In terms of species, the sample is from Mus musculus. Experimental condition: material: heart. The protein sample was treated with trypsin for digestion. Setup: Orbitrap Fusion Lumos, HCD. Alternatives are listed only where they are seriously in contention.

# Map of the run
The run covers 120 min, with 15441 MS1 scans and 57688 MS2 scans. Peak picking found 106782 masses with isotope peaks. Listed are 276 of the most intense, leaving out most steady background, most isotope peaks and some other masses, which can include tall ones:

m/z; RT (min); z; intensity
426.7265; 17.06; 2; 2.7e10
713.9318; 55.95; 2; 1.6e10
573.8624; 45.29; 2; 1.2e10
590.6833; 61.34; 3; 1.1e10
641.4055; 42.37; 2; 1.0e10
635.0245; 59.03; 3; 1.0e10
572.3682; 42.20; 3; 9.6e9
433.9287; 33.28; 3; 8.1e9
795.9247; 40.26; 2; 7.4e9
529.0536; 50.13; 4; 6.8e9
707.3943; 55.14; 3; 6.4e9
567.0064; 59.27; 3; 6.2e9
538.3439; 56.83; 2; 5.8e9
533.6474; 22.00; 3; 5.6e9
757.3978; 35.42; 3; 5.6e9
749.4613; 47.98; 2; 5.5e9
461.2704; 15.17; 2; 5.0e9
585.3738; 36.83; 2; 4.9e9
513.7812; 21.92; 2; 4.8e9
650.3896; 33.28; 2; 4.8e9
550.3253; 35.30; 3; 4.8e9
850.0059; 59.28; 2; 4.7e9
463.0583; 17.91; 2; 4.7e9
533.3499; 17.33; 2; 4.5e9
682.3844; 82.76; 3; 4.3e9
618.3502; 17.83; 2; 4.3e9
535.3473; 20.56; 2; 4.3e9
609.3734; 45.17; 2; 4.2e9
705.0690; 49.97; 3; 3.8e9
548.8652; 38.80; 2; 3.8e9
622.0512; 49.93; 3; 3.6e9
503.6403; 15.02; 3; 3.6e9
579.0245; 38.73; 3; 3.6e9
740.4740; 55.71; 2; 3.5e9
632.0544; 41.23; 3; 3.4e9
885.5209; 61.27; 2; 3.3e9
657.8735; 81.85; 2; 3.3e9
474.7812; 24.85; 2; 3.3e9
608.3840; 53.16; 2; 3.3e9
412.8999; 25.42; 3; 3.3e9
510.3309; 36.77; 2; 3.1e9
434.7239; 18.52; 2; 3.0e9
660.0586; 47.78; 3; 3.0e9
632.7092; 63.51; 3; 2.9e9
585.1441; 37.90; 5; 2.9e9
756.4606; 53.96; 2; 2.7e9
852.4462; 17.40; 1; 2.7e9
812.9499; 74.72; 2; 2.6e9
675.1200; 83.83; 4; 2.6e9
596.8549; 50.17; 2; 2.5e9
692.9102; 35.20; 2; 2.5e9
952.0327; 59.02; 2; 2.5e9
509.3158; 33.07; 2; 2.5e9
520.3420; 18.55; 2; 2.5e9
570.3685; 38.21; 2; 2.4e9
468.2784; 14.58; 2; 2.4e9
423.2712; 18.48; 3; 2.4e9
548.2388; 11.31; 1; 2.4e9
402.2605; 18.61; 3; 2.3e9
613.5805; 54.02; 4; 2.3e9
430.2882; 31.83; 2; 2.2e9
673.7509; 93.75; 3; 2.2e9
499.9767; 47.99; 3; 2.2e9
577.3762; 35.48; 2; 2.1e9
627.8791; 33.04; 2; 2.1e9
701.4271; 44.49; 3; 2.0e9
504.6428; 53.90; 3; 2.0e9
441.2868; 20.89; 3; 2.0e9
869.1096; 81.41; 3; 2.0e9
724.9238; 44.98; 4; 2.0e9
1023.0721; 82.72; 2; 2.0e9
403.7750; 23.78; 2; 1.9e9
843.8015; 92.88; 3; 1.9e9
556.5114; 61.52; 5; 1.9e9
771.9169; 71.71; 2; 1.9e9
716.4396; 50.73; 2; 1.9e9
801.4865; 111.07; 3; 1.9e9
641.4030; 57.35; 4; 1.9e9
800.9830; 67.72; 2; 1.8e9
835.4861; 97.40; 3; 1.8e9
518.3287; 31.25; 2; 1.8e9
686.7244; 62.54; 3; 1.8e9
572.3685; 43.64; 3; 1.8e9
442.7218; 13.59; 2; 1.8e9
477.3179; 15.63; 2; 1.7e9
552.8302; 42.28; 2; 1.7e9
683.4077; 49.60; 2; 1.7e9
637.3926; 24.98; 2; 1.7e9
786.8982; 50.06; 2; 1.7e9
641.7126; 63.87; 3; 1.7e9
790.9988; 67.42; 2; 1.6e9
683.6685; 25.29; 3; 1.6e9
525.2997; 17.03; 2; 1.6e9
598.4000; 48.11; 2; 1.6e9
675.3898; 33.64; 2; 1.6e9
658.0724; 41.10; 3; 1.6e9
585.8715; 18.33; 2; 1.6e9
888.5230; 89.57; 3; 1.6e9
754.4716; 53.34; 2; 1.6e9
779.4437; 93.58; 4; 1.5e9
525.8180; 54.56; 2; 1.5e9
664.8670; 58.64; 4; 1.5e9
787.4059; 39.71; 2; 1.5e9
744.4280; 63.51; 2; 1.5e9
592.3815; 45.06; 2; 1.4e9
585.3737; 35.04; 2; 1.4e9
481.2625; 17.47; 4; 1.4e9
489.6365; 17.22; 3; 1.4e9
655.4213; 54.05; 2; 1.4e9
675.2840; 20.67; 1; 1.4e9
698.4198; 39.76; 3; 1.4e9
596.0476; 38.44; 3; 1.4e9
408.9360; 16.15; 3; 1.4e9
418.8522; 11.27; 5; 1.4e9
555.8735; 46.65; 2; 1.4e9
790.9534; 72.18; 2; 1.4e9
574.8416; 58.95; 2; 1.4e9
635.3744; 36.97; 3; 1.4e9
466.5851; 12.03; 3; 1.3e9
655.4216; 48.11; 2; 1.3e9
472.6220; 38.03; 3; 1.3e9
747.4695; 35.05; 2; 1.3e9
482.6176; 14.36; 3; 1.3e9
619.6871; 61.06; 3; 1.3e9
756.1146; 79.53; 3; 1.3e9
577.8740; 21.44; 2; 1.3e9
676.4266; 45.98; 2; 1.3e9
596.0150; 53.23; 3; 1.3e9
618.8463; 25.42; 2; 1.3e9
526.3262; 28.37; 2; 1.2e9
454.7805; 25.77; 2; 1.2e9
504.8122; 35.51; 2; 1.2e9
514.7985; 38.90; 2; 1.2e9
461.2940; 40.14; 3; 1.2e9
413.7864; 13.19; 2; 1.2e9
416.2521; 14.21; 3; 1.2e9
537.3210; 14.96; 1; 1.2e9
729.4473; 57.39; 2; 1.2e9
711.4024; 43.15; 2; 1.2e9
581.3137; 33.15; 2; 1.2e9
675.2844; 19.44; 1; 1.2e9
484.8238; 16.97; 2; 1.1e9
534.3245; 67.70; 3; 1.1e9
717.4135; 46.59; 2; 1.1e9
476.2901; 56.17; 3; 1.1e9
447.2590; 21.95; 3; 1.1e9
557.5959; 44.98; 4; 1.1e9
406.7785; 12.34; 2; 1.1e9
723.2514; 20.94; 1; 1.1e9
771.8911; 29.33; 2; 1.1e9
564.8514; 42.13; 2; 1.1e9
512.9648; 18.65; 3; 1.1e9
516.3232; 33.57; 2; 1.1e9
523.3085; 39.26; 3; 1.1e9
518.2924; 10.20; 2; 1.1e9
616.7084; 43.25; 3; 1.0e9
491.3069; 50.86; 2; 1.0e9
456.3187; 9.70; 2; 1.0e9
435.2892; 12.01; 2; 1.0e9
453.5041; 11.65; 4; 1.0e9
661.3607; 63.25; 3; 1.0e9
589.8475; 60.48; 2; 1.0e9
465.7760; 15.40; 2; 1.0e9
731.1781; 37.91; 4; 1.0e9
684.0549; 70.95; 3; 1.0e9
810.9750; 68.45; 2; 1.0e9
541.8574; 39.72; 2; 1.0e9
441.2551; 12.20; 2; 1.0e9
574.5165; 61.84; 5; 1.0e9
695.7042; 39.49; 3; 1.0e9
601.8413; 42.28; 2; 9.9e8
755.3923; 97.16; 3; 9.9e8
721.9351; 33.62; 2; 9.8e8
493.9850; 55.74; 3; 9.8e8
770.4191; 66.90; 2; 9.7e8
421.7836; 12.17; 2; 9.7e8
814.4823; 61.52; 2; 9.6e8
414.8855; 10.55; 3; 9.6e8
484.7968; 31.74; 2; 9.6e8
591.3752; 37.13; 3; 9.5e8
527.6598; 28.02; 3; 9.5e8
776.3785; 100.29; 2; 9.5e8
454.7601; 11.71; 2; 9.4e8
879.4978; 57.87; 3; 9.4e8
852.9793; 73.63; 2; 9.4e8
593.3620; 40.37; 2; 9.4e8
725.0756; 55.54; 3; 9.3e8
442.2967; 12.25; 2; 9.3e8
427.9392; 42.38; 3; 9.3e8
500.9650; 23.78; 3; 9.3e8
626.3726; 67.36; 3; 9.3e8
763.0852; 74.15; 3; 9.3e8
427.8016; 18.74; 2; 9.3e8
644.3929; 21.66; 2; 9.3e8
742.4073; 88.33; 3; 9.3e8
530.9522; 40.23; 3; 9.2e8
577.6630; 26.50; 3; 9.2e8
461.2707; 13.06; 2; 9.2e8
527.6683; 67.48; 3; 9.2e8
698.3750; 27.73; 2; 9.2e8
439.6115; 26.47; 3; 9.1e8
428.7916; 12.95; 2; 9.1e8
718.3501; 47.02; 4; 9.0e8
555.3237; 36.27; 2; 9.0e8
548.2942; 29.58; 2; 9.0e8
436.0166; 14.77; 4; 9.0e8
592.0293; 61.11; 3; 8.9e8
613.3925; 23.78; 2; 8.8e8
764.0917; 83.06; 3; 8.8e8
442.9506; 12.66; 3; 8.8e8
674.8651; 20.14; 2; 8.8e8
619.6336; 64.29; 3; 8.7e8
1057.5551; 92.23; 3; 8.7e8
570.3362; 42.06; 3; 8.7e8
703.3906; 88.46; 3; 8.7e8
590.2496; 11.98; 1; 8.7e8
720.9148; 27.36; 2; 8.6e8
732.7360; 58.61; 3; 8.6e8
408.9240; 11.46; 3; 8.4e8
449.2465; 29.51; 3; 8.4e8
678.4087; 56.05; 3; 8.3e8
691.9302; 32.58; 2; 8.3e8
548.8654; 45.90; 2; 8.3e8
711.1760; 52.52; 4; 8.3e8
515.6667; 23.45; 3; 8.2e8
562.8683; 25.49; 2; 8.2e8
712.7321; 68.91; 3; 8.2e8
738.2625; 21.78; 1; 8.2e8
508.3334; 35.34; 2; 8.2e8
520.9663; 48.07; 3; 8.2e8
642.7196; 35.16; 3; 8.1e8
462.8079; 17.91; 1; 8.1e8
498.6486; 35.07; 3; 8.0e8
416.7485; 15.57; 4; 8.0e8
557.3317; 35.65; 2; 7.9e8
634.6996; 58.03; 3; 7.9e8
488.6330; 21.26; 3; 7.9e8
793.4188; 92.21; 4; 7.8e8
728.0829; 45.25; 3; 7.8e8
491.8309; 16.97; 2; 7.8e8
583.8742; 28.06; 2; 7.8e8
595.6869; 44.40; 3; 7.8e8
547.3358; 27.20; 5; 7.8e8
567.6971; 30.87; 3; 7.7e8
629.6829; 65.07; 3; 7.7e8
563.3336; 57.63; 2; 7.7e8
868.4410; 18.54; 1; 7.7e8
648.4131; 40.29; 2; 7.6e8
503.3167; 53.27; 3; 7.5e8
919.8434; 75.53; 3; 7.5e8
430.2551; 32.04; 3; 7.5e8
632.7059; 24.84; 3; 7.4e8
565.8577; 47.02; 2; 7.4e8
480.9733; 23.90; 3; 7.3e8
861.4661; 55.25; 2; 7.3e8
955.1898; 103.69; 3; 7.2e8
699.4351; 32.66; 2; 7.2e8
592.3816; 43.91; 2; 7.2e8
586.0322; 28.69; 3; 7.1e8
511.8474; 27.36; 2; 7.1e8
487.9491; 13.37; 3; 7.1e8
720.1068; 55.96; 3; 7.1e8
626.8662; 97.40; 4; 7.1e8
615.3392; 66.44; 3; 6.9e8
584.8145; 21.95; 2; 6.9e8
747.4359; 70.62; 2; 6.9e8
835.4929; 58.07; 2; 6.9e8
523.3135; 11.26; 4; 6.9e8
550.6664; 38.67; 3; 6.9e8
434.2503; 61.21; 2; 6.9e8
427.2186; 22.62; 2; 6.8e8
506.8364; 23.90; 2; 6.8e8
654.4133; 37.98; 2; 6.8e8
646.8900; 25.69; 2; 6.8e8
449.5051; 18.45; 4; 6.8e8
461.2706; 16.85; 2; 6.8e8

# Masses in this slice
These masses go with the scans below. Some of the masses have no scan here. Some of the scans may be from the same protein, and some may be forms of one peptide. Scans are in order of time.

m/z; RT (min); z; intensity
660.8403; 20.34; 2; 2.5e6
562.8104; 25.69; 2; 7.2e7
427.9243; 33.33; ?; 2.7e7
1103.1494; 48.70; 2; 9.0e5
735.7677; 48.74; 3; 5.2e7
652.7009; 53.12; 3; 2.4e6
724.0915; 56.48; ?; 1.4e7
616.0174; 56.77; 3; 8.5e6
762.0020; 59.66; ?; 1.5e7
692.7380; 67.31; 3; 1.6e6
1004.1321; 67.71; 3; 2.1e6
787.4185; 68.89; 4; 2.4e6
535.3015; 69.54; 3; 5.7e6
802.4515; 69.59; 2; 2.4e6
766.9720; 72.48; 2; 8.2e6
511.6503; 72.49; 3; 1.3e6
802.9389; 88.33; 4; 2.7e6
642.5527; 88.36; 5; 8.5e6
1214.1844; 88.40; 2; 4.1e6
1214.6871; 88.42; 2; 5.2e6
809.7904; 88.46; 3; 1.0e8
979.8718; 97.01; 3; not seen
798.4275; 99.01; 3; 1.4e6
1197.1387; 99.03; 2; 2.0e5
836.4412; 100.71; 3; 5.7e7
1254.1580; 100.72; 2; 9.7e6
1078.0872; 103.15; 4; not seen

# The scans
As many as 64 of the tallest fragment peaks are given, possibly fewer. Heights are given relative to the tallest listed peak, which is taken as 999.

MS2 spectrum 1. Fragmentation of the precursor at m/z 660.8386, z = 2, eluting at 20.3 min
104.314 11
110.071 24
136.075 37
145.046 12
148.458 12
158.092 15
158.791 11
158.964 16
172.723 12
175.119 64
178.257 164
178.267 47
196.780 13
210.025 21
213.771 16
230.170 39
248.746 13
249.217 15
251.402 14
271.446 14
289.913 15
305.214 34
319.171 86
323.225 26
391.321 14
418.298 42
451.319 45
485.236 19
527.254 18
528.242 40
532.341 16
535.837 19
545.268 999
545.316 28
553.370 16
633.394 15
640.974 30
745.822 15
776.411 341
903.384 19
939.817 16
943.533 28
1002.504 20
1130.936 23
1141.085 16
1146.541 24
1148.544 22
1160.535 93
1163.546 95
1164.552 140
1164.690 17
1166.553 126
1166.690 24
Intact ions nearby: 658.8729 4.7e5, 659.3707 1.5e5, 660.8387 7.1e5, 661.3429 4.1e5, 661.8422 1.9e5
Possible sequences: {"(tmtpro)-LNEDPEGSR": 0.99}
Identified fragments: y1 (175.119) | y3 (319.171) | y5 (545.268) | y8 (903.384) | b1 (418.298) | b2 (532.341) | b4 (776.411) | b6 (1002.504) | y1-NH3 (158.092) | y5-H2O (527.254) | y5-NH3 (528.242) | a3 (633.394) | whole tag (305.214)

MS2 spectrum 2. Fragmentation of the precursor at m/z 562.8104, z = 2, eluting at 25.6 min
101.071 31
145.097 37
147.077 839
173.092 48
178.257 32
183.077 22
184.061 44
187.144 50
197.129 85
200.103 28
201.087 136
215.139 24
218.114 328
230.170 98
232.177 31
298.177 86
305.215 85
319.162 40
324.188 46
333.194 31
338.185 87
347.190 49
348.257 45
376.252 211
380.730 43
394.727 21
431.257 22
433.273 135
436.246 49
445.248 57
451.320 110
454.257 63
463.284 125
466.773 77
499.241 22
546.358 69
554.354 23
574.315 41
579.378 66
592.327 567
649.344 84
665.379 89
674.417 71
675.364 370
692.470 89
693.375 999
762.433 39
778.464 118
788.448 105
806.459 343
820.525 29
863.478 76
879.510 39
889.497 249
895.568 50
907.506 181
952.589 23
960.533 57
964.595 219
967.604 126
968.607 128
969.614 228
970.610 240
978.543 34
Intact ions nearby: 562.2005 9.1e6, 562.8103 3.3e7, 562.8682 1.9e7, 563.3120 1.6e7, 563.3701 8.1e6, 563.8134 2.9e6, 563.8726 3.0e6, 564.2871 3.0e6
Possible sequences: {"(tmtpro)-ASETLTAQ": 0.99}
Identified fragments: y1 (147.077) | y2 (218.114) | y3 (319.162) | b1 (376.252) | b2 (463.284) | b3 (592.327) | b4 (693.375) | b5 (806.459) | b6 (907.506) | b7 (978.543) | y2-H2O (200.103) | y2-NH3 (201.087) | b3-H2O (574.315) | b4-H2O (675.364) | b5-H2O (788.448) | b6-H2O (889.497) | b7-H2O (960.533) | a1 (348.257) | a4 (665.379) | a5 (778.464) | a6 (879.510) | int TA-CO (145.097) | int TA (173.092) | int TL-CO (187.144) | int TL-H2O (197.129) | int TL (215.139) | imm(Q) (101.071) | whole tag (305.215)

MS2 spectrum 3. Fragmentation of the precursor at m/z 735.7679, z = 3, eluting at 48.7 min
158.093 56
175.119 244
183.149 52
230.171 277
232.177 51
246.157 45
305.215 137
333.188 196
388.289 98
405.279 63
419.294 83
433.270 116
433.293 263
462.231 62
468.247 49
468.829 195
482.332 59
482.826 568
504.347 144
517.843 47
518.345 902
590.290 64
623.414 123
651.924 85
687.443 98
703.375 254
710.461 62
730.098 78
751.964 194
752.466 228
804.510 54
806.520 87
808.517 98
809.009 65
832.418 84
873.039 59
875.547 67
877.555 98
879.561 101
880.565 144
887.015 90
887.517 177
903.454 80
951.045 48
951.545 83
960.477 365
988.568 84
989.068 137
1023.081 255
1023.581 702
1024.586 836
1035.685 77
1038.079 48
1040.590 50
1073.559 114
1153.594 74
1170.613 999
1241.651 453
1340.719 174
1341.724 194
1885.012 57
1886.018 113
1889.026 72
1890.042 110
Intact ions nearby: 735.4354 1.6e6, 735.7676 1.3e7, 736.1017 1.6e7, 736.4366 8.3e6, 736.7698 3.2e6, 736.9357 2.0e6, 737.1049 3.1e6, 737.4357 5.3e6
Possible sequences: {"(tmtpro)-QK(tmtpro)VAPLGAELQESAR": 0.99}
Identified fragments: y1 (175.119) | y2 (246.157) | y3 (333.188) | y4 (462.231) | y5 (590.290) | y6 (703.375) | y7 (832.418) | y8 (903.454) | y9 (960.477) | y10 (1073.559) | y11 (1170.613) | y12 (1241.651) | y13 (1340.719) | y14^2 (887.015) | b1 (433.270) | b2^2 (433.293) | b3^2 (482.826) | b4 (1035.685) | b4^2 (518.345) | b6^2 (623.414) | b7^2 (651.924) | b8^2 (687.443) | b9^2 (751.964) | y1-NH3 (158.093) | y11-NH3 (1153.594) | a1 (405.279) | precursor-NH3^3 (730.098) | int PLGAE (468.247) | whole tag (305.215) | b9^2 isotope (752.466) | y14^2 isotope (887.517) | y13 isotope (1341.724)

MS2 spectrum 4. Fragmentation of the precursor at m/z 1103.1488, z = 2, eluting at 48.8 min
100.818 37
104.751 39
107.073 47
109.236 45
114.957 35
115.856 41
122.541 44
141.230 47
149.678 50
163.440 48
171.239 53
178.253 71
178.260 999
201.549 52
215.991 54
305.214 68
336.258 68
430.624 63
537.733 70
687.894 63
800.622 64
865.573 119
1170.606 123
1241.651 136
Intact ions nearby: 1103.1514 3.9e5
Possible sequences: {"(tmtpro)-QK(tmtpro)VAPLGAELQESAR": 0.60}
Identified fragments: y11 (1170.606) | y12 (1241.651) | b2 (865.573) | whole tag (305.214)

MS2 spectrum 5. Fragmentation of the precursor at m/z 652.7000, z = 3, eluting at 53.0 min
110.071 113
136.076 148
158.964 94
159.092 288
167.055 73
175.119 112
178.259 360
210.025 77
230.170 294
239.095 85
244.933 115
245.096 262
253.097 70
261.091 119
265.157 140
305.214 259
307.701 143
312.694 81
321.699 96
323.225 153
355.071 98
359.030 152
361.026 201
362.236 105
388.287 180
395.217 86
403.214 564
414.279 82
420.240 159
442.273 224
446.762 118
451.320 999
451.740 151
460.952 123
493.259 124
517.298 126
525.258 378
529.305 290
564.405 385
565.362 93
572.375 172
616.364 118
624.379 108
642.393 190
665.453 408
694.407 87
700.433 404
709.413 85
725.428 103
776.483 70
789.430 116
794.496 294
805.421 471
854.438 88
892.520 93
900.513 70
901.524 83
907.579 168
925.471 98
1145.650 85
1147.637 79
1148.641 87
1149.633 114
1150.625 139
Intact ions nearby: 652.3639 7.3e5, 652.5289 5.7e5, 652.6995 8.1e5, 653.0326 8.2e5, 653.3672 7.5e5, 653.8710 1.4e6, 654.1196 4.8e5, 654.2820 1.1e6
Possible sequences: {"(tmtpro)-HSLM(diox)PM(ox)LETLK(tmtpro)": 0.90}
Identified fragments: y1 (451.320) | y2 (564.405) | y3 (665.453) | y4 (794.496) | y5 (907.579) | b1 (442.273) | b2 (529.305) | b2^2 (265.157) | b3 (642.393) | b3^2 (321.699) | b4 (805.421) | b4^2 (403.214) | b5^2 (451.740) | b6^2 (525.258) | y4-H2O (776.483) | b3-H2O (624.379) | b3-H2O^2 (312.694) | a1 (414.279) | int PM(ox) (245.096) | int M(diox)P (261.091) | imm(H) (110.071) | whole tag (305.214)

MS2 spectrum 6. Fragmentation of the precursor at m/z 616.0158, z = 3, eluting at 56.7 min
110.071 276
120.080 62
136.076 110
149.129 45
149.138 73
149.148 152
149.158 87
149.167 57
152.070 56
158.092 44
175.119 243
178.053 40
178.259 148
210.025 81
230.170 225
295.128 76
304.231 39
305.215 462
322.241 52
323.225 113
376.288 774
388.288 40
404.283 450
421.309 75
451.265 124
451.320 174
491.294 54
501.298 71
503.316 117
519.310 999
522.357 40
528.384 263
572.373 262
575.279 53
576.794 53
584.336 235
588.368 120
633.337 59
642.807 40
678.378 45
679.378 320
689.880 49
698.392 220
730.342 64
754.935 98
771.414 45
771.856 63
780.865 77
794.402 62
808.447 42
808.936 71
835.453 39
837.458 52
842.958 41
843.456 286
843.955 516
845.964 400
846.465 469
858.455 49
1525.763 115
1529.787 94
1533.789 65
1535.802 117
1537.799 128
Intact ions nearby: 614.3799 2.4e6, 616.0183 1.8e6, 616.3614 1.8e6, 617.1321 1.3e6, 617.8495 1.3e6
Possible sequences: {"(tmtpro)-WK(tmtpro)EDVELYR": 0.99}
Identified fragments: y1 (175.119) | y3 (451.265) | y5 (679.378) | y6 (794.402) | y8^2 (678.378) | b1 (491.294) | b4^2 (584.336) | b6^2 (698.392) | b7^2 (754.935) | y1-NH3 (158.092) | b6-NH3^2 (689.880) | imm(Y) (136.076) | whole tag (305.215)

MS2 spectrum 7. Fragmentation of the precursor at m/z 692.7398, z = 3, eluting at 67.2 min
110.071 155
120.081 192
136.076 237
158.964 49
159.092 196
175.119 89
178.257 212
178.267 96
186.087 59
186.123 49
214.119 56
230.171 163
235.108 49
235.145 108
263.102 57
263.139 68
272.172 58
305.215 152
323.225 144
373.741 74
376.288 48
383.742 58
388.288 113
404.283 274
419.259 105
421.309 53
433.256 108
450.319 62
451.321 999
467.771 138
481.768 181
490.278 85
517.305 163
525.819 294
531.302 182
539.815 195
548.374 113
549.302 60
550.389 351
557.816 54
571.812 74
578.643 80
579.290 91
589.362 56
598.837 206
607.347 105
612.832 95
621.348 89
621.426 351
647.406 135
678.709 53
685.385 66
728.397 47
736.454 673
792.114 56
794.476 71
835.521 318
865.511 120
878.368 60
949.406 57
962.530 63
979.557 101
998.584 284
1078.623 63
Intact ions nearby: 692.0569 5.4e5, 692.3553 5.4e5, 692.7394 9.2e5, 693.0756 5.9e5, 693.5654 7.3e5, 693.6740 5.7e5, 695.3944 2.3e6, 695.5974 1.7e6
Possible sequences: {"VK(tmtpro)DFANVYVDAVK(tmtpro)": 0.99}
Identified fragments: y1 (451.321) | y2 (550.389) | y3 (621.426) | y4 (736.454) | y5 (835.521) | y6 (998.584) | b3 (647.406) | b4 (794.476) | b5 (865.511) | b5^2 (433.256) | b6 (979.557) | b6^2 (490.278) | b7 (1078.623) | b7^2 (539.815) | b8^2 (621.348) | b10^2 (728.397) | b6-NH3 (962.530) | b6-NH3^2 (481.768) | b7-NH3^2 (531.302) | b8-NH3^2 (612.832) | int AN (186.087) | int NV-CO (186.123) | int NV (214.119) | int DF-CO (235.108) | int VY-CO (235.145) | int DF (263.102) | int VY (263.139) | imm(F) (120.081) | imm(Y) (136.076) | whole tag (305.215)

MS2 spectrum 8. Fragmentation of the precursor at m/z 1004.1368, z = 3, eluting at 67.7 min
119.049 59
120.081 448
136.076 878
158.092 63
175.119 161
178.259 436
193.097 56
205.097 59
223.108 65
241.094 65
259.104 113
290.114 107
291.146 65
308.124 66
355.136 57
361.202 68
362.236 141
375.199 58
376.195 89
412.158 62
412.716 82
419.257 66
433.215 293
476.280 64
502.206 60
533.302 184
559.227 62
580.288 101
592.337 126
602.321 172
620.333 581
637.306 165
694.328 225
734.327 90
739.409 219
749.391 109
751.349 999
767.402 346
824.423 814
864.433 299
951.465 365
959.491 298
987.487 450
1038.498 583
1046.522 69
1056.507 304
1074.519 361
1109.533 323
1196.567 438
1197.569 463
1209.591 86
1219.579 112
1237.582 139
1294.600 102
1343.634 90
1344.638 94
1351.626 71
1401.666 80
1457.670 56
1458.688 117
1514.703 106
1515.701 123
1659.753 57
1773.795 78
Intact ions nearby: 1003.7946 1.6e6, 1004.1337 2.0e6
Possible sequences: unassigned
Some peaks fit a peptide that may have been co-isolated: (tmtpro)-GGGGSFGYSYGGGSGGGFSASSLGGGFGGGSR (3+, m/z 1003.80): y1 (175.119) | y4 (376.195) | b2 (419.257) | y5 (433.215) | b3 (476.280) | b4 (533.302) | y6 (580.288) | b5 (620.333) | y7 (637.306) | y8 (694.328) | y9 (751.349) | b6 (767.402) | b7 (824.423) | y10 (864.433) | y11 (951.465) | b8 (987.487) | y12 (1038.498) | b9 (1074.519) | y13 (1109.533) | y14 (1196.567) | b10 (1237.582) | b11 (1294.600) | y15 (1343.634) | b12 (1351.626) | y17 (1457.670) | y18 (1514.703)

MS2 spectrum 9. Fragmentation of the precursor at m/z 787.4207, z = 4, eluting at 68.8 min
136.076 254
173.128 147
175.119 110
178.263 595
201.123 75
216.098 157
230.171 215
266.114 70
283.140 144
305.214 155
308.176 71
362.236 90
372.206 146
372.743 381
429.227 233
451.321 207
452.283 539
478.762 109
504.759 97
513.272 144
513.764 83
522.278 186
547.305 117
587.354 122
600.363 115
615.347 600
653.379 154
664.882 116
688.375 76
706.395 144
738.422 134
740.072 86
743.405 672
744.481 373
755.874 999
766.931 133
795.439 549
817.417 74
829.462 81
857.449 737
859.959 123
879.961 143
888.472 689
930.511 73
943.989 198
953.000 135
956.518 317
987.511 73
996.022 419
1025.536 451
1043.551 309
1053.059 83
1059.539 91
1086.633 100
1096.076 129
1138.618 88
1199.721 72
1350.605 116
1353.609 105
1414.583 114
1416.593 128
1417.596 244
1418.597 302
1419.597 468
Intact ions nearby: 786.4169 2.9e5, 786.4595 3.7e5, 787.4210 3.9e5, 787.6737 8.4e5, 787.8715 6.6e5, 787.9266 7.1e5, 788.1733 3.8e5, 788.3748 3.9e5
Possible sequences: {"(tmtpro)-FYQNVSISQGEGGFEINLDHRK(tmtpro)": 0.99}
Identified fragments: y1 (451.321) | y3 (744.481) | y3^2 (372.743) | y6 (1086.633) | y7 (1199.721) | y7^2 (600.363) | y8^2 (664.882) | y9^2 (738.422) | y10^2 (766.931) | y11^2 (795.439) | y12^2 (859.959) | y13^2 (888.472) | y15^2 (996.022) | y17^2 (1096.076) | b1 (452.283) | b2 (615.347) | b3 (743.405) | b4 (857.449) | b5 (956.518) | b6 (1043.551) | y13-NH3^2 (879.961) | y14-NH3^2 (943.989) | y15-NH3^2 (987.511) | b6-H2O (1025.536) | b7-H2O (1138.618) | a2 (587.354) | int SI-CO (173.128) | int SI (201.123) | int SQ (216.098) | int LDHR (522.278) | imm(Y) (136.076) | whole tag (305.214)

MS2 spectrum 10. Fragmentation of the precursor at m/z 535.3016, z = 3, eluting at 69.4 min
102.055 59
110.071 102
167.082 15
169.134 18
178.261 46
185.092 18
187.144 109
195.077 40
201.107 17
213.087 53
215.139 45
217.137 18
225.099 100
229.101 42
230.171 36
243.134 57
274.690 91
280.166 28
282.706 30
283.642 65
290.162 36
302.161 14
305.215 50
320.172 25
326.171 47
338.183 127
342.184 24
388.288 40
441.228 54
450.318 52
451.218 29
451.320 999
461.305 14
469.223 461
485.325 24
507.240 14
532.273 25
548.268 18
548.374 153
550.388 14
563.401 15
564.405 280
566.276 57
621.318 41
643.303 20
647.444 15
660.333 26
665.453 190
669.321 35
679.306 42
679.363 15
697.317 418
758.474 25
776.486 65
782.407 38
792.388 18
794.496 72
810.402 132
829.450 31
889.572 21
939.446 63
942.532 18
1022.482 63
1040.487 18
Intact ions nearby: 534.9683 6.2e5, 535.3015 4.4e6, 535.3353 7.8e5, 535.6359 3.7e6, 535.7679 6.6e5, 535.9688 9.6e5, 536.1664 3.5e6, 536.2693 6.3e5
Relative to scan 5, this peptide measures about 352.20 Da lighter. The peaks in common include scan 5's y1, y2, y3 and y4.
Possible sequences: {"HSLMPMLETLK(tmtpro)": 0.99}
Identified fragments: y1 (451.320) | y2 (564.405) | y2^2 (282.706) | y3 (665.453) | y4 (794.496) | b2 (225.099) | b3 (338.183) | b4 (469.223) | b5 (566.276) | b5^2 (283.642) | b6 (697.317) | b7 (810.402) | b8 (939.446) | b9 (1040.487) | y3-H2O (647.444) | y4-H2O (776.486) | y5-H2O (889.572) | b3-H2O (320.172) | b5-H2O (548.268) | b6-H2O (679.306) | b7-H2O (792.388) | b9-H2O (1022.482) | a4 (441.228) | a6 (669.321) | a7 (782.407) | int TL-CO (187.144) | int MP-CO (201.107) | int TL (215.139) | int MP (229.101) | int LE (243.134) | int LMP (342.184) | imm(E) (102.055) | imm(H) (110.071) | whole tag (305.215)

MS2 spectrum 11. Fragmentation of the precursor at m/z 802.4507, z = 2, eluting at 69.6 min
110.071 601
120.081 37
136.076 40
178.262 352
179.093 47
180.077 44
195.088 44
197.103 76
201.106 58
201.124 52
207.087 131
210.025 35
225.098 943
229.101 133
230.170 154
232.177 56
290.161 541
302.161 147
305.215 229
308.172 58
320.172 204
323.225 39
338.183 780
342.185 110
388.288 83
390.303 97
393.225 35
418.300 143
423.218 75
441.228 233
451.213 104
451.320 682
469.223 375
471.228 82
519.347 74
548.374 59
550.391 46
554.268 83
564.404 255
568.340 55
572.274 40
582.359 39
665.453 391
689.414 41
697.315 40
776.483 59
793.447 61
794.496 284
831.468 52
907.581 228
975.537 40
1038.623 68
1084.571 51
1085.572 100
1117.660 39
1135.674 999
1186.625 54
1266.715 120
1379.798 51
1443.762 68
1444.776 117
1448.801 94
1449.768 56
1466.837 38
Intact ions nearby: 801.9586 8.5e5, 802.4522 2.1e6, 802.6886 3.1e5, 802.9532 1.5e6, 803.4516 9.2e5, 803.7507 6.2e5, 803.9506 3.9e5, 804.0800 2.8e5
The same neutral mass as scan 10, at another charge and at about the same time. Recurring here: that scan's b2, b3, b4, b6, y1, y2, y3 and y4.
Possible sequences: {"HSLMPMLETLK(tmtpro)": 0.99}
Identified fragments: y1 (451.320) | y2 (564.404) | y3 (665.453) | y4 (794.496) | y5 (907.581) | y6 (1038.623) | y7 (1135.674) | y7^2 (568.340) | y8 (1266.715) | y9 (1379.798) | y10 (1466.837) | b2 (225.098) | b3 (338.183) | b4 (469.223) | b6 (697.315) | y4-H2O (776.483) | y7-H2O (1117.660) | b2-H2O (207.087) | b3-H2O (320.172) | b4-H2O (451.213) | a2 (197.103) | a4 (441.228) | precursor-H2O^2 (793.447) | int MP-CO (201.106) | int SL (201.124) | int MP (229.101) | int LMP (342.185) | int PMLE (471.228) | int PMLET (572.274) | imm(H) (110.071) | whole tag (305.215)

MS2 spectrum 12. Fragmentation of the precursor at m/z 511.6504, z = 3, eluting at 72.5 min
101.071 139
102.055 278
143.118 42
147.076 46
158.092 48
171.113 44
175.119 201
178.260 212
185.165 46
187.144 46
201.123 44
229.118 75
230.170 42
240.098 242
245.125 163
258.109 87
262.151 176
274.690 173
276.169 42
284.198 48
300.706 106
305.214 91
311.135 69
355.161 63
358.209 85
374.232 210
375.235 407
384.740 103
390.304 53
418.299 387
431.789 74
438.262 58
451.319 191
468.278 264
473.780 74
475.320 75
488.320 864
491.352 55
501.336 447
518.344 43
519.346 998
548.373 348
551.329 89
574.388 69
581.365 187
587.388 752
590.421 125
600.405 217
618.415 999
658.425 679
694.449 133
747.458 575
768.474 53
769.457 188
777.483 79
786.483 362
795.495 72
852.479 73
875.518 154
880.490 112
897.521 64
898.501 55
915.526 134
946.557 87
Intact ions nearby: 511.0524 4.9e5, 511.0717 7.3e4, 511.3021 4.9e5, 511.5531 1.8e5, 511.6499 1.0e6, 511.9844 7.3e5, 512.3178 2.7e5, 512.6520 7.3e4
Possible sequences: {"(tmtpro)-LTVEQAVLLSR": 0.99}
Identified fragments: y1 (175.119) | y2 (262.151) | y3 (375.235) | y4 (488.320) | y5 (587.388) | y6 (658.425) | y7 (786.483) | y8 (915.526) | b1 (418.299) | b2 (519.346) | b3 (618.415) | b4 (747.458) | b5 (875.518) | b6 (946.557) | y1-NH3 (158.092) | y2-NH3 (245.125) | y3-NH3 (358.209) | y7-H2O (768.474) | y7-NH3 (769.457) | y7-H2O^2 (384.740) | y8-H2O (897.521) | y8-NH3 (898.501) | b2-H2O (501.336) | b3-H2O (600.405) | a1 (390.304) | a2 (491.352) | a3 (590.421) | int AV-CO (143.118) | int AV (171.113) | int TV (201.123) | int VE (229.118) | int EQ-H2O (240.098) | int EQ (258.109) | int AVL (284.198) | imm(Q) (101.071) | imm(E) (102.055) | whole tag (305.214)

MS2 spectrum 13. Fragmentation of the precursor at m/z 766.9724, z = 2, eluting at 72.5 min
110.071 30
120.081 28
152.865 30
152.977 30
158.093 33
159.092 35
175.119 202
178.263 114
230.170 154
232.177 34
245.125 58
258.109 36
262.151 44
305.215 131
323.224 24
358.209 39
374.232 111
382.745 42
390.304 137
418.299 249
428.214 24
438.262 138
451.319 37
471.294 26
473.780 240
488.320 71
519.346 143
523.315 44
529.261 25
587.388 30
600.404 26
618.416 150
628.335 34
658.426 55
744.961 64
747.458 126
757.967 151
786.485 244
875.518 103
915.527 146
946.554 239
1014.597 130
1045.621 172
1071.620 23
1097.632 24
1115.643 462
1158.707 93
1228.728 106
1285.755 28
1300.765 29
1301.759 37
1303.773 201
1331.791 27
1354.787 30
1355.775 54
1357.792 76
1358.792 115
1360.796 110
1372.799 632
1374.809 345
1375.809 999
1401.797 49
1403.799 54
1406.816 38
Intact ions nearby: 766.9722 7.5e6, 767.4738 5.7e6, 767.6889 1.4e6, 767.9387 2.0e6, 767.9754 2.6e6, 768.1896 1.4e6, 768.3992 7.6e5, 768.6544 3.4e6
Same neutral mass as scan 12, in a different charge state and at about the same time. Shared peaks include scan 12's b6, y1, y2, y4, y5, y6, y7 and y8.
Possible sequences: {"(tmtpro)-LTVEQAVLLSR": 0.99}
Identified fragments: y1 (175.119) | y2 (262.151) | y4 (488.320) | y5 (587.388) | y6 (658.426) | y7 (786.485) | y8 (915.527) | y9 (1014.597) | y10 (1115.643) | b1 (418.299) | b2 (519.346) | b3 (618.416) | b4 (747.458) | b5 (875.518) | b6 (946.554) | b7 (1045.621) | b8 (1158.707) | y1-NH3 (158.093) | y2-NH3 (245.125) | y3-NH3 (358.209) | y4-NH3 (471.294) | y10-H2O (1097.632) | b3-H2O (600.404) | a1 (390.304) | precursor-H2O^2 (757.967) | int EQ (258.109) | int VEQA (428.214) | whole tag (305.215)

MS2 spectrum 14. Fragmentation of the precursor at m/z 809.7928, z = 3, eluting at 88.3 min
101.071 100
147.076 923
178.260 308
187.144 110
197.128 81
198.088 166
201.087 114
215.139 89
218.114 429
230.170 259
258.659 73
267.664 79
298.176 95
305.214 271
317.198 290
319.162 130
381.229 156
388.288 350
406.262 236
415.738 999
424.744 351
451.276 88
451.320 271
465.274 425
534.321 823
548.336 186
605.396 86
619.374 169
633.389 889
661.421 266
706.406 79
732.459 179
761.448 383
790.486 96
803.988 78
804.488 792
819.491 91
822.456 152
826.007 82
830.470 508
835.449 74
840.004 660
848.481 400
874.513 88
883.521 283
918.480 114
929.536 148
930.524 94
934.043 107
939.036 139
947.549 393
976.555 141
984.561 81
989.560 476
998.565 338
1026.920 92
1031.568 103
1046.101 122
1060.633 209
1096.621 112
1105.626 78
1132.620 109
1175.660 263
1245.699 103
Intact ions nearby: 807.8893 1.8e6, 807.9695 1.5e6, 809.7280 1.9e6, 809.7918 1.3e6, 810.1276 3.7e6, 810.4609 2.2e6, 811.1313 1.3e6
Relative to scan 2, the neutral mass is about 1302.75 Da heavier. Shared peaks include scan 2's y1, y2 and y3.
Possible sequences: {"(tmtpro)-TQVQSVIDK(tmtpro)ASETLTAQ": 0.99}
Identified fragments: y1 (147.076) | y2 (218.114) | y3 (319.162) | b1 (406.262) | b2 (534.321) | b3 (633.389) | b4 (761.448) | b5 (848.481) | b6 (947.549) | b7 (1060.633) | b8 (1175.660) | b9^2 (804.488) | b10^2 (840.004) | b11^2 (883.521) | b13^2 (998.565) | b15^2 (1105.626) | y2-NH3 (201.087) | b5-H2O (830.470) | b6-H2O (929.536) | b6-NH3 (930.524) | b11-H2O^2 (874.513) | b12-H2O^2 (939.036) | b13-H2O^2 (989.560) | b14-H2O^2 (1046.101) | b15-H2O^2 (1096.621) | a3 (605.396) | int TL-CO (187.144) | int TL-H2O (197.128) | int TL (215.139) | int DK(tmtpro) (548.336) | int DK(tmtpro)A (619.374) | int IDK(tmtpro) (661.421) | int DK(tmtpro)AS (706.406) | int IDK(tmtpro)A (732.459) | imm(Q) (101.071) | whole tag (305.214)

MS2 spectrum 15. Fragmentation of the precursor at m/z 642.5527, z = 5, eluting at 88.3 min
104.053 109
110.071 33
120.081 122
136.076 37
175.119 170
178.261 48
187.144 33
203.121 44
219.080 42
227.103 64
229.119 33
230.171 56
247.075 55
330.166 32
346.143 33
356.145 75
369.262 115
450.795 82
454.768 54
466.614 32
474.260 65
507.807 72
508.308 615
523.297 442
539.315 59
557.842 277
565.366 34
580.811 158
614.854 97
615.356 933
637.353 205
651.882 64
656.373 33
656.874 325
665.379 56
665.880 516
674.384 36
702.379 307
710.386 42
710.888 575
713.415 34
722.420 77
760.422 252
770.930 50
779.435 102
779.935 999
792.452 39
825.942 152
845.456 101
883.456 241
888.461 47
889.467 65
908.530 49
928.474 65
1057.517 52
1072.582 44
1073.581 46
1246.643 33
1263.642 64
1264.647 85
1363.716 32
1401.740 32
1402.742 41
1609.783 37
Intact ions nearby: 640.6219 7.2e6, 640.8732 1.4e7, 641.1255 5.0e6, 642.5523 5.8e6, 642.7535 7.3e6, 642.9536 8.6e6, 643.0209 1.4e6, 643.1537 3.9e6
Possible sequences: {"(tmtpro)-K(tmtpro)YDVDTLDMVFLDHWK(tmtpro)DR": 0.99}
Identified fragments: y1 (175.119) | y4 (908.530) | y4^2 (454.768) | y5^2 (523.297) | y6^2 (580.811) | y7^2 (637.353) | y8^2 (710.888) | y8^3 (474.260) | y9^2 (760.422) | y10^2 (825.942) | y11^2 (883.456) | b1^2 (369.262) | b2^2 (450.795) | b3^2 (508.308) | b4^2 (557.842) | b5^2 (615.356) | b6^2 (665.880) | b7^2 (722.420) | b8^2 (779.935) | b9^2 (845.456) | y8-NH3^2 (702.379) | b6-H2O^2 (656.874) | b7-H2O^2 (713.415) | b8-H2O^2 (770.930) | b13-H2O^2 (1073.581) | int DM-CO (219.080) | int LD (229.119) | int DM (247.075) | int DTL (330.166) | int DMV (346.143) | imm(M) (104.053) | imm(H) (110.071) | imm(F) (120.081) | imm(Y) (136.076)

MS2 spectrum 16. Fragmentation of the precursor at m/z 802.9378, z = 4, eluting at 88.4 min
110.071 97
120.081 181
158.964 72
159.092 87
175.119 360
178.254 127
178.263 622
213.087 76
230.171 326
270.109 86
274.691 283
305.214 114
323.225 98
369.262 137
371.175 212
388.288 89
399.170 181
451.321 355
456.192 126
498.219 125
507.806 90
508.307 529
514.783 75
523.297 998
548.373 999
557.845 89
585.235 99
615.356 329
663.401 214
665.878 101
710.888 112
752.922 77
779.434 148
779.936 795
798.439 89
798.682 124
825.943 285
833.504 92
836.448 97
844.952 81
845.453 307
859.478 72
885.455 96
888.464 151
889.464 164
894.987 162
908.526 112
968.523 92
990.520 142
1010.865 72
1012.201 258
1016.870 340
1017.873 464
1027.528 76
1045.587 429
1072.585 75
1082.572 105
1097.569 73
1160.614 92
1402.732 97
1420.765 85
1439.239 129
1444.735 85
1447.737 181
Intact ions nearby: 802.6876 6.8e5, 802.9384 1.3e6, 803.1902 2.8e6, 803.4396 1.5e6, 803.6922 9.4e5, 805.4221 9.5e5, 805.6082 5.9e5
The same neutral mass as scan 15, at another charge and at about the same time. The peaks in common include that scan's b6^2, b8^2, b9^2, y1, y4, y5^2, y8^2 and y10^2.
Possible sequences: {"(tmtpro)-K(tmtpro)YDVDTLDMVFLDHWK(tmtpro)DR": 0.99}
Identified fragments: y1 (175.119) | y4 (908.526) | y5 (1045.587) | y5^2 (523.297) | y6 (1160.614) | y8 (1420.765) | y8^2 (710.888) | y10^2 (825.943) | y13^2 (990.520) | y15^2 (1097.569) | b1^2 (369.262) | b3^2 (508.307) | b4^2 (557.845) | b5^2 (615.356) | b6^2 (665.878) | b8^2 (779.936) | b9^2 (845.453) | b10^2 (894.987) | b11^2 (968.523) | b13^2 (1082.572) | b17^3 (1012.201) | y5-NH3^2 (514.783) | b9-H2O^2 (836.448) | precursor-H2O^4 (798.439) | precursor-NH3^4 (798.682) | imm(H) (110.071) | imm(F) (120.081) | imm(W) (159.092) | whole tag (305.214)

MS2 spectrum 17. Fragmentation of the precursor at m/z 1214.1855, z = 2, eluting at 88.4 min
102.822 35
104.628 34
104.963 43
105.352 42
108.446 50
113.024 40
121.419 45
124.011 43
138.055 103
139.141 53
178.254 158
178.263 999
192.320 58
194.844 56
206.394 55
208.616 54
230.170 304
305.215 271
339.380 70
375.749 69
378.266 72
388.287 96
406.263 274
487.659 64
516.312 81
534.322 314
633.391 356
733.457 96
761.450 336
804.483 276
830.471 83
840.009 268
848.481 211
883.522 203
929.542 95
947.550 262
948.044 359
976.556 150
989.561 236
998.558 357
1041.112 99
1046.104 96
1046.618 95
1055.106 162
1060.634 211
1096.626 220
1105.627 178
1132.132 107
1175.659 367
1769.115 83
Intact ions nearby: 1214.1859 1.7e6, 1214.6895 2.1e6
The same neutral mass as scan 14, in a different charge state and at about the same time. Recurring here: scan 14's b6, b7, b8, b9^2, b10^2, b11^2, b13^2 and b15^2.
Possible sequences: {"(tmtpro)-TQVQSVIDK(tmtpro)ASETLTAQ": 0.99}
Identified fragments: b1 (406.263) | b2 (534.322) | b3 (633.391) | b4 (761.450) | b5 (848.481) | b6 (947.550) | b7 (1060.634) | b8 (1175.659) | b9^2 (804.483) | b10^2 (840.009) | b11^2 (883.522) | b12^2 (948.044) | b13^2 (998.558) | b14^2 (1055.106) | b15^2 (1105.627) | b2-H2O (516.312) | b5-H2O (830.471) | b6-H2O (929.542) | b13-H2O^2 (989.561) | b14-H2O^2 (1046.104) | b15-H2O^2 (1096.626) | a1 (378.266) | a4 (733.457) | whole tag (305.215)

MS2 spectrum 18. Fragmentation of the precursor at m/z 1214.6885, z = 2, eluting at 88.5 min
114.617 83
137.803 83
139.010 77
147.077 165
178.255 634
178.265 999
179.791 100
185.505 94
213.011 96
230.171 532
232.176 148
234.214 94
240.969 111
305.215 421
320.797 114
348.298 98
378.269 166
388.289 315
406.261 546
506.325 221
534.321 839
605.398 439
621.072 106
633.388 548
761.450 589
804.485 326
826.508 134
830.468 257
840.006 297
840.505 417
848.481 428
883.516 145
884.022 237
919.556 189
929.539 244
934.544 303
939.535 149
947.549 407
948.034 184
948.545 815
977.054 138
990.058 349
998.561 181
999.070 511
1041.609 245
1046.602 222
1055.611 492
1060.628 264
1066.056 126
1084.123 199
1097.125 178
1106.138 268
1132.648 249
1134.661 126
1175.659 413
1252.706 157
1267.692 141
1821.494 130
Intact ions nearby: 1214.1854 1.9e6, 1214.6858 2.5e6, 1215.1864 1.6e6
Possible sequences: {"(tmtpro)-TQVQSVIDK(tmtpro)ASETLTAQ at M+1": 0.99}
Identified fragments: y1 (147.077) | y9 (1252.706) | b1 (406.261) | b2 (534.321) | b3 (633.388) | b4 (761.450) | b5 (848.481) | b6 (947.549) | b7 (1060.628) | b8 (1175.659) | b9^2 (804.485) | b10^2 (840.006) | b11^2 (883.516) | b12^2 (948.034) | b13^2 (998.561) | b5-H2O (830.468) | b6-H2O (929.539) | b12-NH3^2 (939.535) | b13-NH3^2 (990.058) | b14-NH3^2 (1046.602) | b15-NH3^2 (1097.125) | b16-NH3^2 (1132.648) | a1 (378.269) | a2 (506.325) | a3 (605.398) | a6 (919.556) | whole tag (305.215) | b10^2 isotope (840.505) | b11^2 isotope (884.022) | b6 isotope (948.545) | b13^2 isotope (999.070)

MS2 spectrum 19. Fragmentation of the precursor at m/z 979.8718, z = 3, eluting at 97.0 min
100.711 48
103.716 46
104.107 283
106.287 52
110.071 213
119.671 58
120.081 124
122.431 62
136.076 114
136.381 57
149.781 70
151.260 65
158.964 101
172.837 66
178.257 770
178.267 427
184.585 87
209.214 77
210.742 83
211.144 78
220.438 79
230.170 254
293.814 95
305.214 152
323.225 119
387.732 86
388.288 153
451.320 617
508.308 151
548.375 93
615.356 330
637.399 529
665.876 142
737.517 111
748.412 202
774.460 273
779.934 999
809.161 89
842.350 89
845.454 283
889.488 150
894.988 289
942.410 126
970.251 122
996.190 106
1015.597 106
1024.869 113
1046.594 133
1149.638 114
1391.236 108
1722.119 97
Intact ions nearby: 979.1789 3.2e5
Relative to scan 16, this peptide measures about 271.13 Da lighter. The peaks in common include that scan's b3^2, b5^2, b6^2, b8^2, b9^2 and b10^2. Shifted by that mass, divided by the ion's charge: that scan's y4 to 637.399 (y2 here), y5 to 774.460 (y3 here), y5^2 to 387.732 (y3^2 here), y6 to 889.488 (y4 here), y8 to 1149.638 (y6 here).
Possible sequences: {"(tmtpro)-K(tmtpro)YDVDTLDMVFLDHWK(tmtpro)": 0.99}
Identified fragments: y1 (451.320) | y2 (637.399) | y3 (774.460) | y3^2 (387.732) | y4 (889.488) | y6 (1149.638) | b1 (737.517) | b3^2 (508.308) | b5^2 (615.356) | b6^2 (665.876) | b8^2 (779.934) | b9^2 (845.454) | b10^2 (894.988) | imm(H) (110.071) | imm(F) (120.081) | imm(Y) (136.076) | whole tag (305.214)

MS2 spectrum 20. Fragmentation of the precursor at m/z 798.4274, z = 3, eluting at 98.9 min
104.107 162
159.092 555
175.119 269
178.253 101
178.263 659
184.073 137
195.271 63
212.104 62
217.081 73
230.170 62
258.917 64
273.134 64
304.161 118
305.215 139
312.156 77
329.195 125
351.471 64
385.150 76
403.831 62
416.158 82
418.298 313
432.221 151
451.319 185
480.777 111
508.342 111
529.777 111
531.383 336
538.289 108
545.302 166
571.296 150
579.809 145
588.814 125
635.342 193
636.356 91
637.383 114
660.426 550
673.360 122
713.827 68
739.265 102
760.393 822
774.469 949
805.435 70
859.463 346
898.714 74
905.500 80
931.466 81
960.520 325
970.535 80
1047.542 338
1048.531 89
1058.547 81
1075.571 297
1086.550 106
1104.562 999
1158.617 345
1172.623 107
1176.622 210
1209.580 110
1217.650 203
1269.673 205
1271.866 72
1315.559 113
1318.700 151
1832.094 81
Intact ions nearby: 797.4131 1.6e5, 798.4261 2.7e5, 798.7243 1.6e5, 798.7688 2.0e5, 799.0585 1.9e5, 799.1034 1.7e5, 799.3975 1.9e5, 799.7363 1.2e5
Possible sequences: {"(tmtpro)-LLENWDTLGSTVSQLQER": 0.99}
Identified fragments: y1 (175.119) | y2 (304.161) | y3 (432.221) | y4 (545.302) | y5 (673.360) | y6 (760.393) | y7 (859.463) | y8 (960.520) | y9 (1047.542) | y10 (1104.562) | y11 (1217.650) | y12 (1318.700) | b1 (418.298) | b2 (531.383) | b3 (660.426) | b4 (774.469) | b6 (1075.571) | b7 (1176.622) | y10-H2O (1086.550) | b6-NH3 (1058.547) | b7-H2O (1158.617) | int DT (217.081) | int NWD (416.158) | imm(W) (159.092) | whole tag (305.215)

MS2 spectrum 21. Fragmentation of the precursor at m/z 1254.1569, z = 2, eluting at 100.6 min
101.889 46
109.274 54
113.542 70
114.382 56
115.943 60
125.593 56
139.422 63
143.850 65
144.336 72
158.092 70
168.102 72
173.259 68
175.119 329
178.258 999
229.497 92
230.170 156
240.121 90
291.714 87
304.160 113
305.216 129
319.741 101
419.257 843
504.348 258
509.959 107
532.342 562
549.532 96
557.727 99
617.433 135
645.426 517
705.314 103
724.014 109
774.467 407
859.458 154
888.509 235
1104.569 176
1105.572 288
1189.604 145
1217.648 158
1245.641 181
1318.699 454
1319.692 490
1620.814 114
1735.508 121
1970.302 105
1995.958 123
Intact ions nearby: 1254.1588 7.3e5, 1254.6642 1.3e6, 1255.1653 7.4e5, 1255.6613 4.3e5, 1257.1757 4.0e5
Compared with scan 20, this peptide measures about 114.04 Da heavier. The peaks in common include scan 20's y1, y2, y7, y10, y11 and y12. Moved by the same mass: that scan's b1 to 532.342 (b2 here), b2 to 645.426 (b3 here), b3 to 774.467 (b4 here), b4 to 888.509 (b5 here), b6 to 1189.604 (b7 here).
Possible sequences: {"(tmtpro)-NLLENWDTLGSTVSQLQER": 0.99}
Identified fragments: y1 (175.119) | y2 (304.160) | y7 (859.458) | y10 (1104.569) | y11 (1217.648) | y12 (1318.699) | b1 (419.257) | b2 (532.342) | b3 (645.426) | b4 (774.467) | b5 (888.509) | b7 (1189.604) | y1-NH3 (158.092) | a2 (504.348) | a3 (617.433) | precursor-NH3^2 (1245.641) | whole tag (305.216) | y12 isotope (1319.692)

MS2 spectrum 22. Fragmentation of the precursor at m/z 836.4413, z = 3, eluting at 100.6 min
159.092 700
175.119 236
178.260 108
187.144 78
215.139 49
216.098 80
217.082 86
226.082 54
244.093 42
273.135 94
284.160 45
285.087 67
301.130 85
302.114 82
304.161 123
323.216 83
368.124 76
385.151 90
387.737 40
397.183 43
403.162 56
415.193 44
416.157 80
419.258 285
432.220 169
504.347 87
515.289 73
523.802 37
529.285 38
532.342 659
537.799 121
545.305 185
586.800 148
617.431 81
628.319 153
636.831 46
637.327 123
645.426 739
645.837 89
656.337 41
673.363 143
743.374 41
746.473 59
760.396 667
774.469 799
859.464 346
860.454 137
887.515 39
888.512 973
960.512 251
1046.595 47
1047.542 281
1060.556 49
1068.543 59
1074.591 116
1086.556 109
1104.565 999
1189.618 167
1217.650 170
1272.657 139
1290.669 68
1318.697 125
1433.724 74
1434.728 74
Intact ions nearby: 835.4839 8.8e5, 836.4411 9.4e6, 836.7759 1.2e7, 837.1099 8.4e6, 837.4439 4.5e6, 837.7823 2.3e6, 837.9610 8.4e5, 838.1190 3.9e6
Same neutral mass as scan 21, at another charge and at about the same time. Shared peaks include that scan's b5, b7, y1, y2, y7, y10, y11 and y12.
Possible sequences: {"(tmtpro)-NLLENWDTLGSTVSQLQER": 0.99}
Identified fragments: y1 (175.119) | y2 (304.161) | y3 (432.220) | y4 (545.305) | y5 (673.363) | y6 (760.396) | y7 (859.464) | y8 (960.512) | y9 (1047.542) | y10 (1104.565) | y11 (1217.650) | y12 (1318.697) | y13 (1433.724) | b1 (419.258) | b2 (532.342) | b3 (645.426) | b4 (774.469) | b5 (888.512) | b6 (1074.591) | b7 (1189.618) | b8 (1290.669) | y3-NH3 (415.193) | y5-NH3 (656.337) | y6-NH3 (743.374) | y10-H2O (1086.556) | b8-H2O (1272.657) | a2 (504.347) | a3 (617.431) | a4 (746.473) | a6 (1046.595) | int TL-CO (187.144) | int TL (215.139) | int SQ (216.098) | int DT (217.082) | int EN-H2O (226.082) | int EN (244.093) | int NW-CO (273.135) | int NW (301.130) | int WD (302.114) | int WDT-H2O (385.151) | int WDT (403.162) | int NWD (416.157) | imm(W) (159.092) | y13 isotope (1434.728)

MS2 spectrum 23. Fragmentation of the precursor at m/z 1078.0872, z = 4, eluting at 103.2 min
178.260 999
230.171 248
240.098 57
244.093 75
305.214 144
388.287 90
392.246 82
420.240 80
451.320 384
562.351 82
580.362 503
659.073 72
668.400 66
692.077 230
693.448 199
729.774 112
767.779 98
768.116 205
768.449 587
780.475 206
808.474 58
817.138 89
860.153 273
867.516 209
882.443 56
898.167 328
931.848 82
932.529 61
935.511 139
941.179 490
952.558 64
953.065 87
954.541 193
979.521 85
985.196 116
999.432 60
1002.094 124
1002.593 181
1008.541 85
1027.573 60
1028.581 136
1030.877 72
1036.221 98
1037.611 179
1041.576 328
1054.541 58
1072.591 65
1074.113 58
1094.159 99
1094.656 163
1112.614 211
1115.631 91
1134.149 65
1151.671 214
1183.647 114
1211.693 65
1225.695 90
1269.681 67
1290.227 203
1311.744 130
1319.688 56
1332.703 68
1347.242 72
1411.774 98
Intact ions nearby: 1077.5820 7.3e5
Possible sequences: no confident match

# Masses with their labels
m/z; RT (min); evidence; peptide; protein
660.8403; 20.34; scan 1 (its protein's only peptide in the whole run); (tmtpro)-LNEDPEGSR; Oard1 (rests on one peptide)
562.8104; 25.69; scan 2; (tmtpro)-ASETLTAQ; Apoa1
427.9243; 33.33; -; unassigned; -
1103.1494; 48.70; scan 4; (tmtpro)-QK(tmtpro)VAPLGAELQESAR (uncertain); Apoa1, if the peptide is right
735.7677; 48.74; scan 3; (tmtpro)-QK(tmtpro)VAPLGAELQESAR; Apoa1
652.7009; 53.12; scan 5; (tmtpro)-HSLM(diox)PM(ox)LETLK(tmtpro); Apoa1
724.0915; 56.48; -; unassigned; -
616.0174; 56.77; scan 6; (tmtpro)-WK(tmtpro)EDVELYR; Apoa1
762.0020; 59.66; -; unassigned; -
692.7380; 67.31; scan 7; VK(tmtpro)DFANVYVDAVK(tmtpro); Apoa1
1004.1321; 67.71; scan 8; unassigned; -
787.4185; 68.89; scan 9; (tmtpro)-FYQNVSISQGEGGFEINLDHRK(tmtpro); Atpaf2
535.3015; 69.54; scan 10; HSLMPMLETLK(tmtpro); Apoa1
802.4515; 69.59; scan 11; HSLMPMLETLK(tmtpro); Apoa1
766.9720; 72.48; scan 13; (tmtpro)-LTVEQAVLLSR; Atpaf2
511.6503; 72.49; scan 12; (tmtpro)-LTVEQAVLLSR; Atpaf2
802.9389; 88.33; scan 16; (tmtpro)-K(tmtpro)YDVDTLDMVFLDHWK(tmtpro)DR; Comt
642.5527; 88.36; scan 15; (tmtpro)-K(tmtpro)YDVDTLDMVFLDHWK(tmtpro)DR; Comt
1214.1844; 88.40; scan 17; (tmtpro)-TQVQSVIDK(tmtpro)ASETLTAQ; Apoa1
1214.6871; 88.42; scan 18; (tmtpro)-TQVQSVIDK(tmtpro)ASETLTAQ at M+1; Apoa1
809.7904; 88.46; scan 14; (tmtpro)-TQVQSVIDK(tmtpro)ASETLTAQ; Apoa1
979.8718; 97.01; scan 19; (tmtpro)-K(tmtpro)YDVDTLDMVFLDHWK(tmtpro); Comt
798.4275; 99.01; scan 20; (tmtpro)-LLENWDTLGSTVSQLQER; Apoa1
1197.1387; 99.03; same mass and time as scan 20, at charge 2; (tmtpro)-LLENWDTLGSTVSQLQER; Apoa1
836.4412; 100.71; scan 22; (tmtpro)-NLLENWDTLGSTVSQLQER; Apoa1
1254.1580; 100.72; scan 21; (tmtpro)-NLLENWDTLGSTVSQLQER; Apoa1
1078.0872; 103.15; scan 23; unassigned; -

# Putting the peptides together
- Scans 2, 3, 5, 6, 7, 10, 11, 14, 17, 18, 20, 21 and 22: 8 peptides of Apolipoprotein A-I (Apoa1, Q00623). These scans cover residues 34-46, 68-86, 131-154 and 237-264 of its 264 residues. Scan 4 may belong here too.
- Scans 9, 12 and 13: 2 peptides of ATP synthase mitochondrial F1 complex assembly factor 2 (Atpaf2, Q91YY4). These scans cover residues 49-70 and 228-238 of its 289 residues.
- Scans 15, 16 and 19: 2 peptides of Catechol O-methyltransferase (Comt, O88587). These scans cover residues 172-189 of its 265 residues.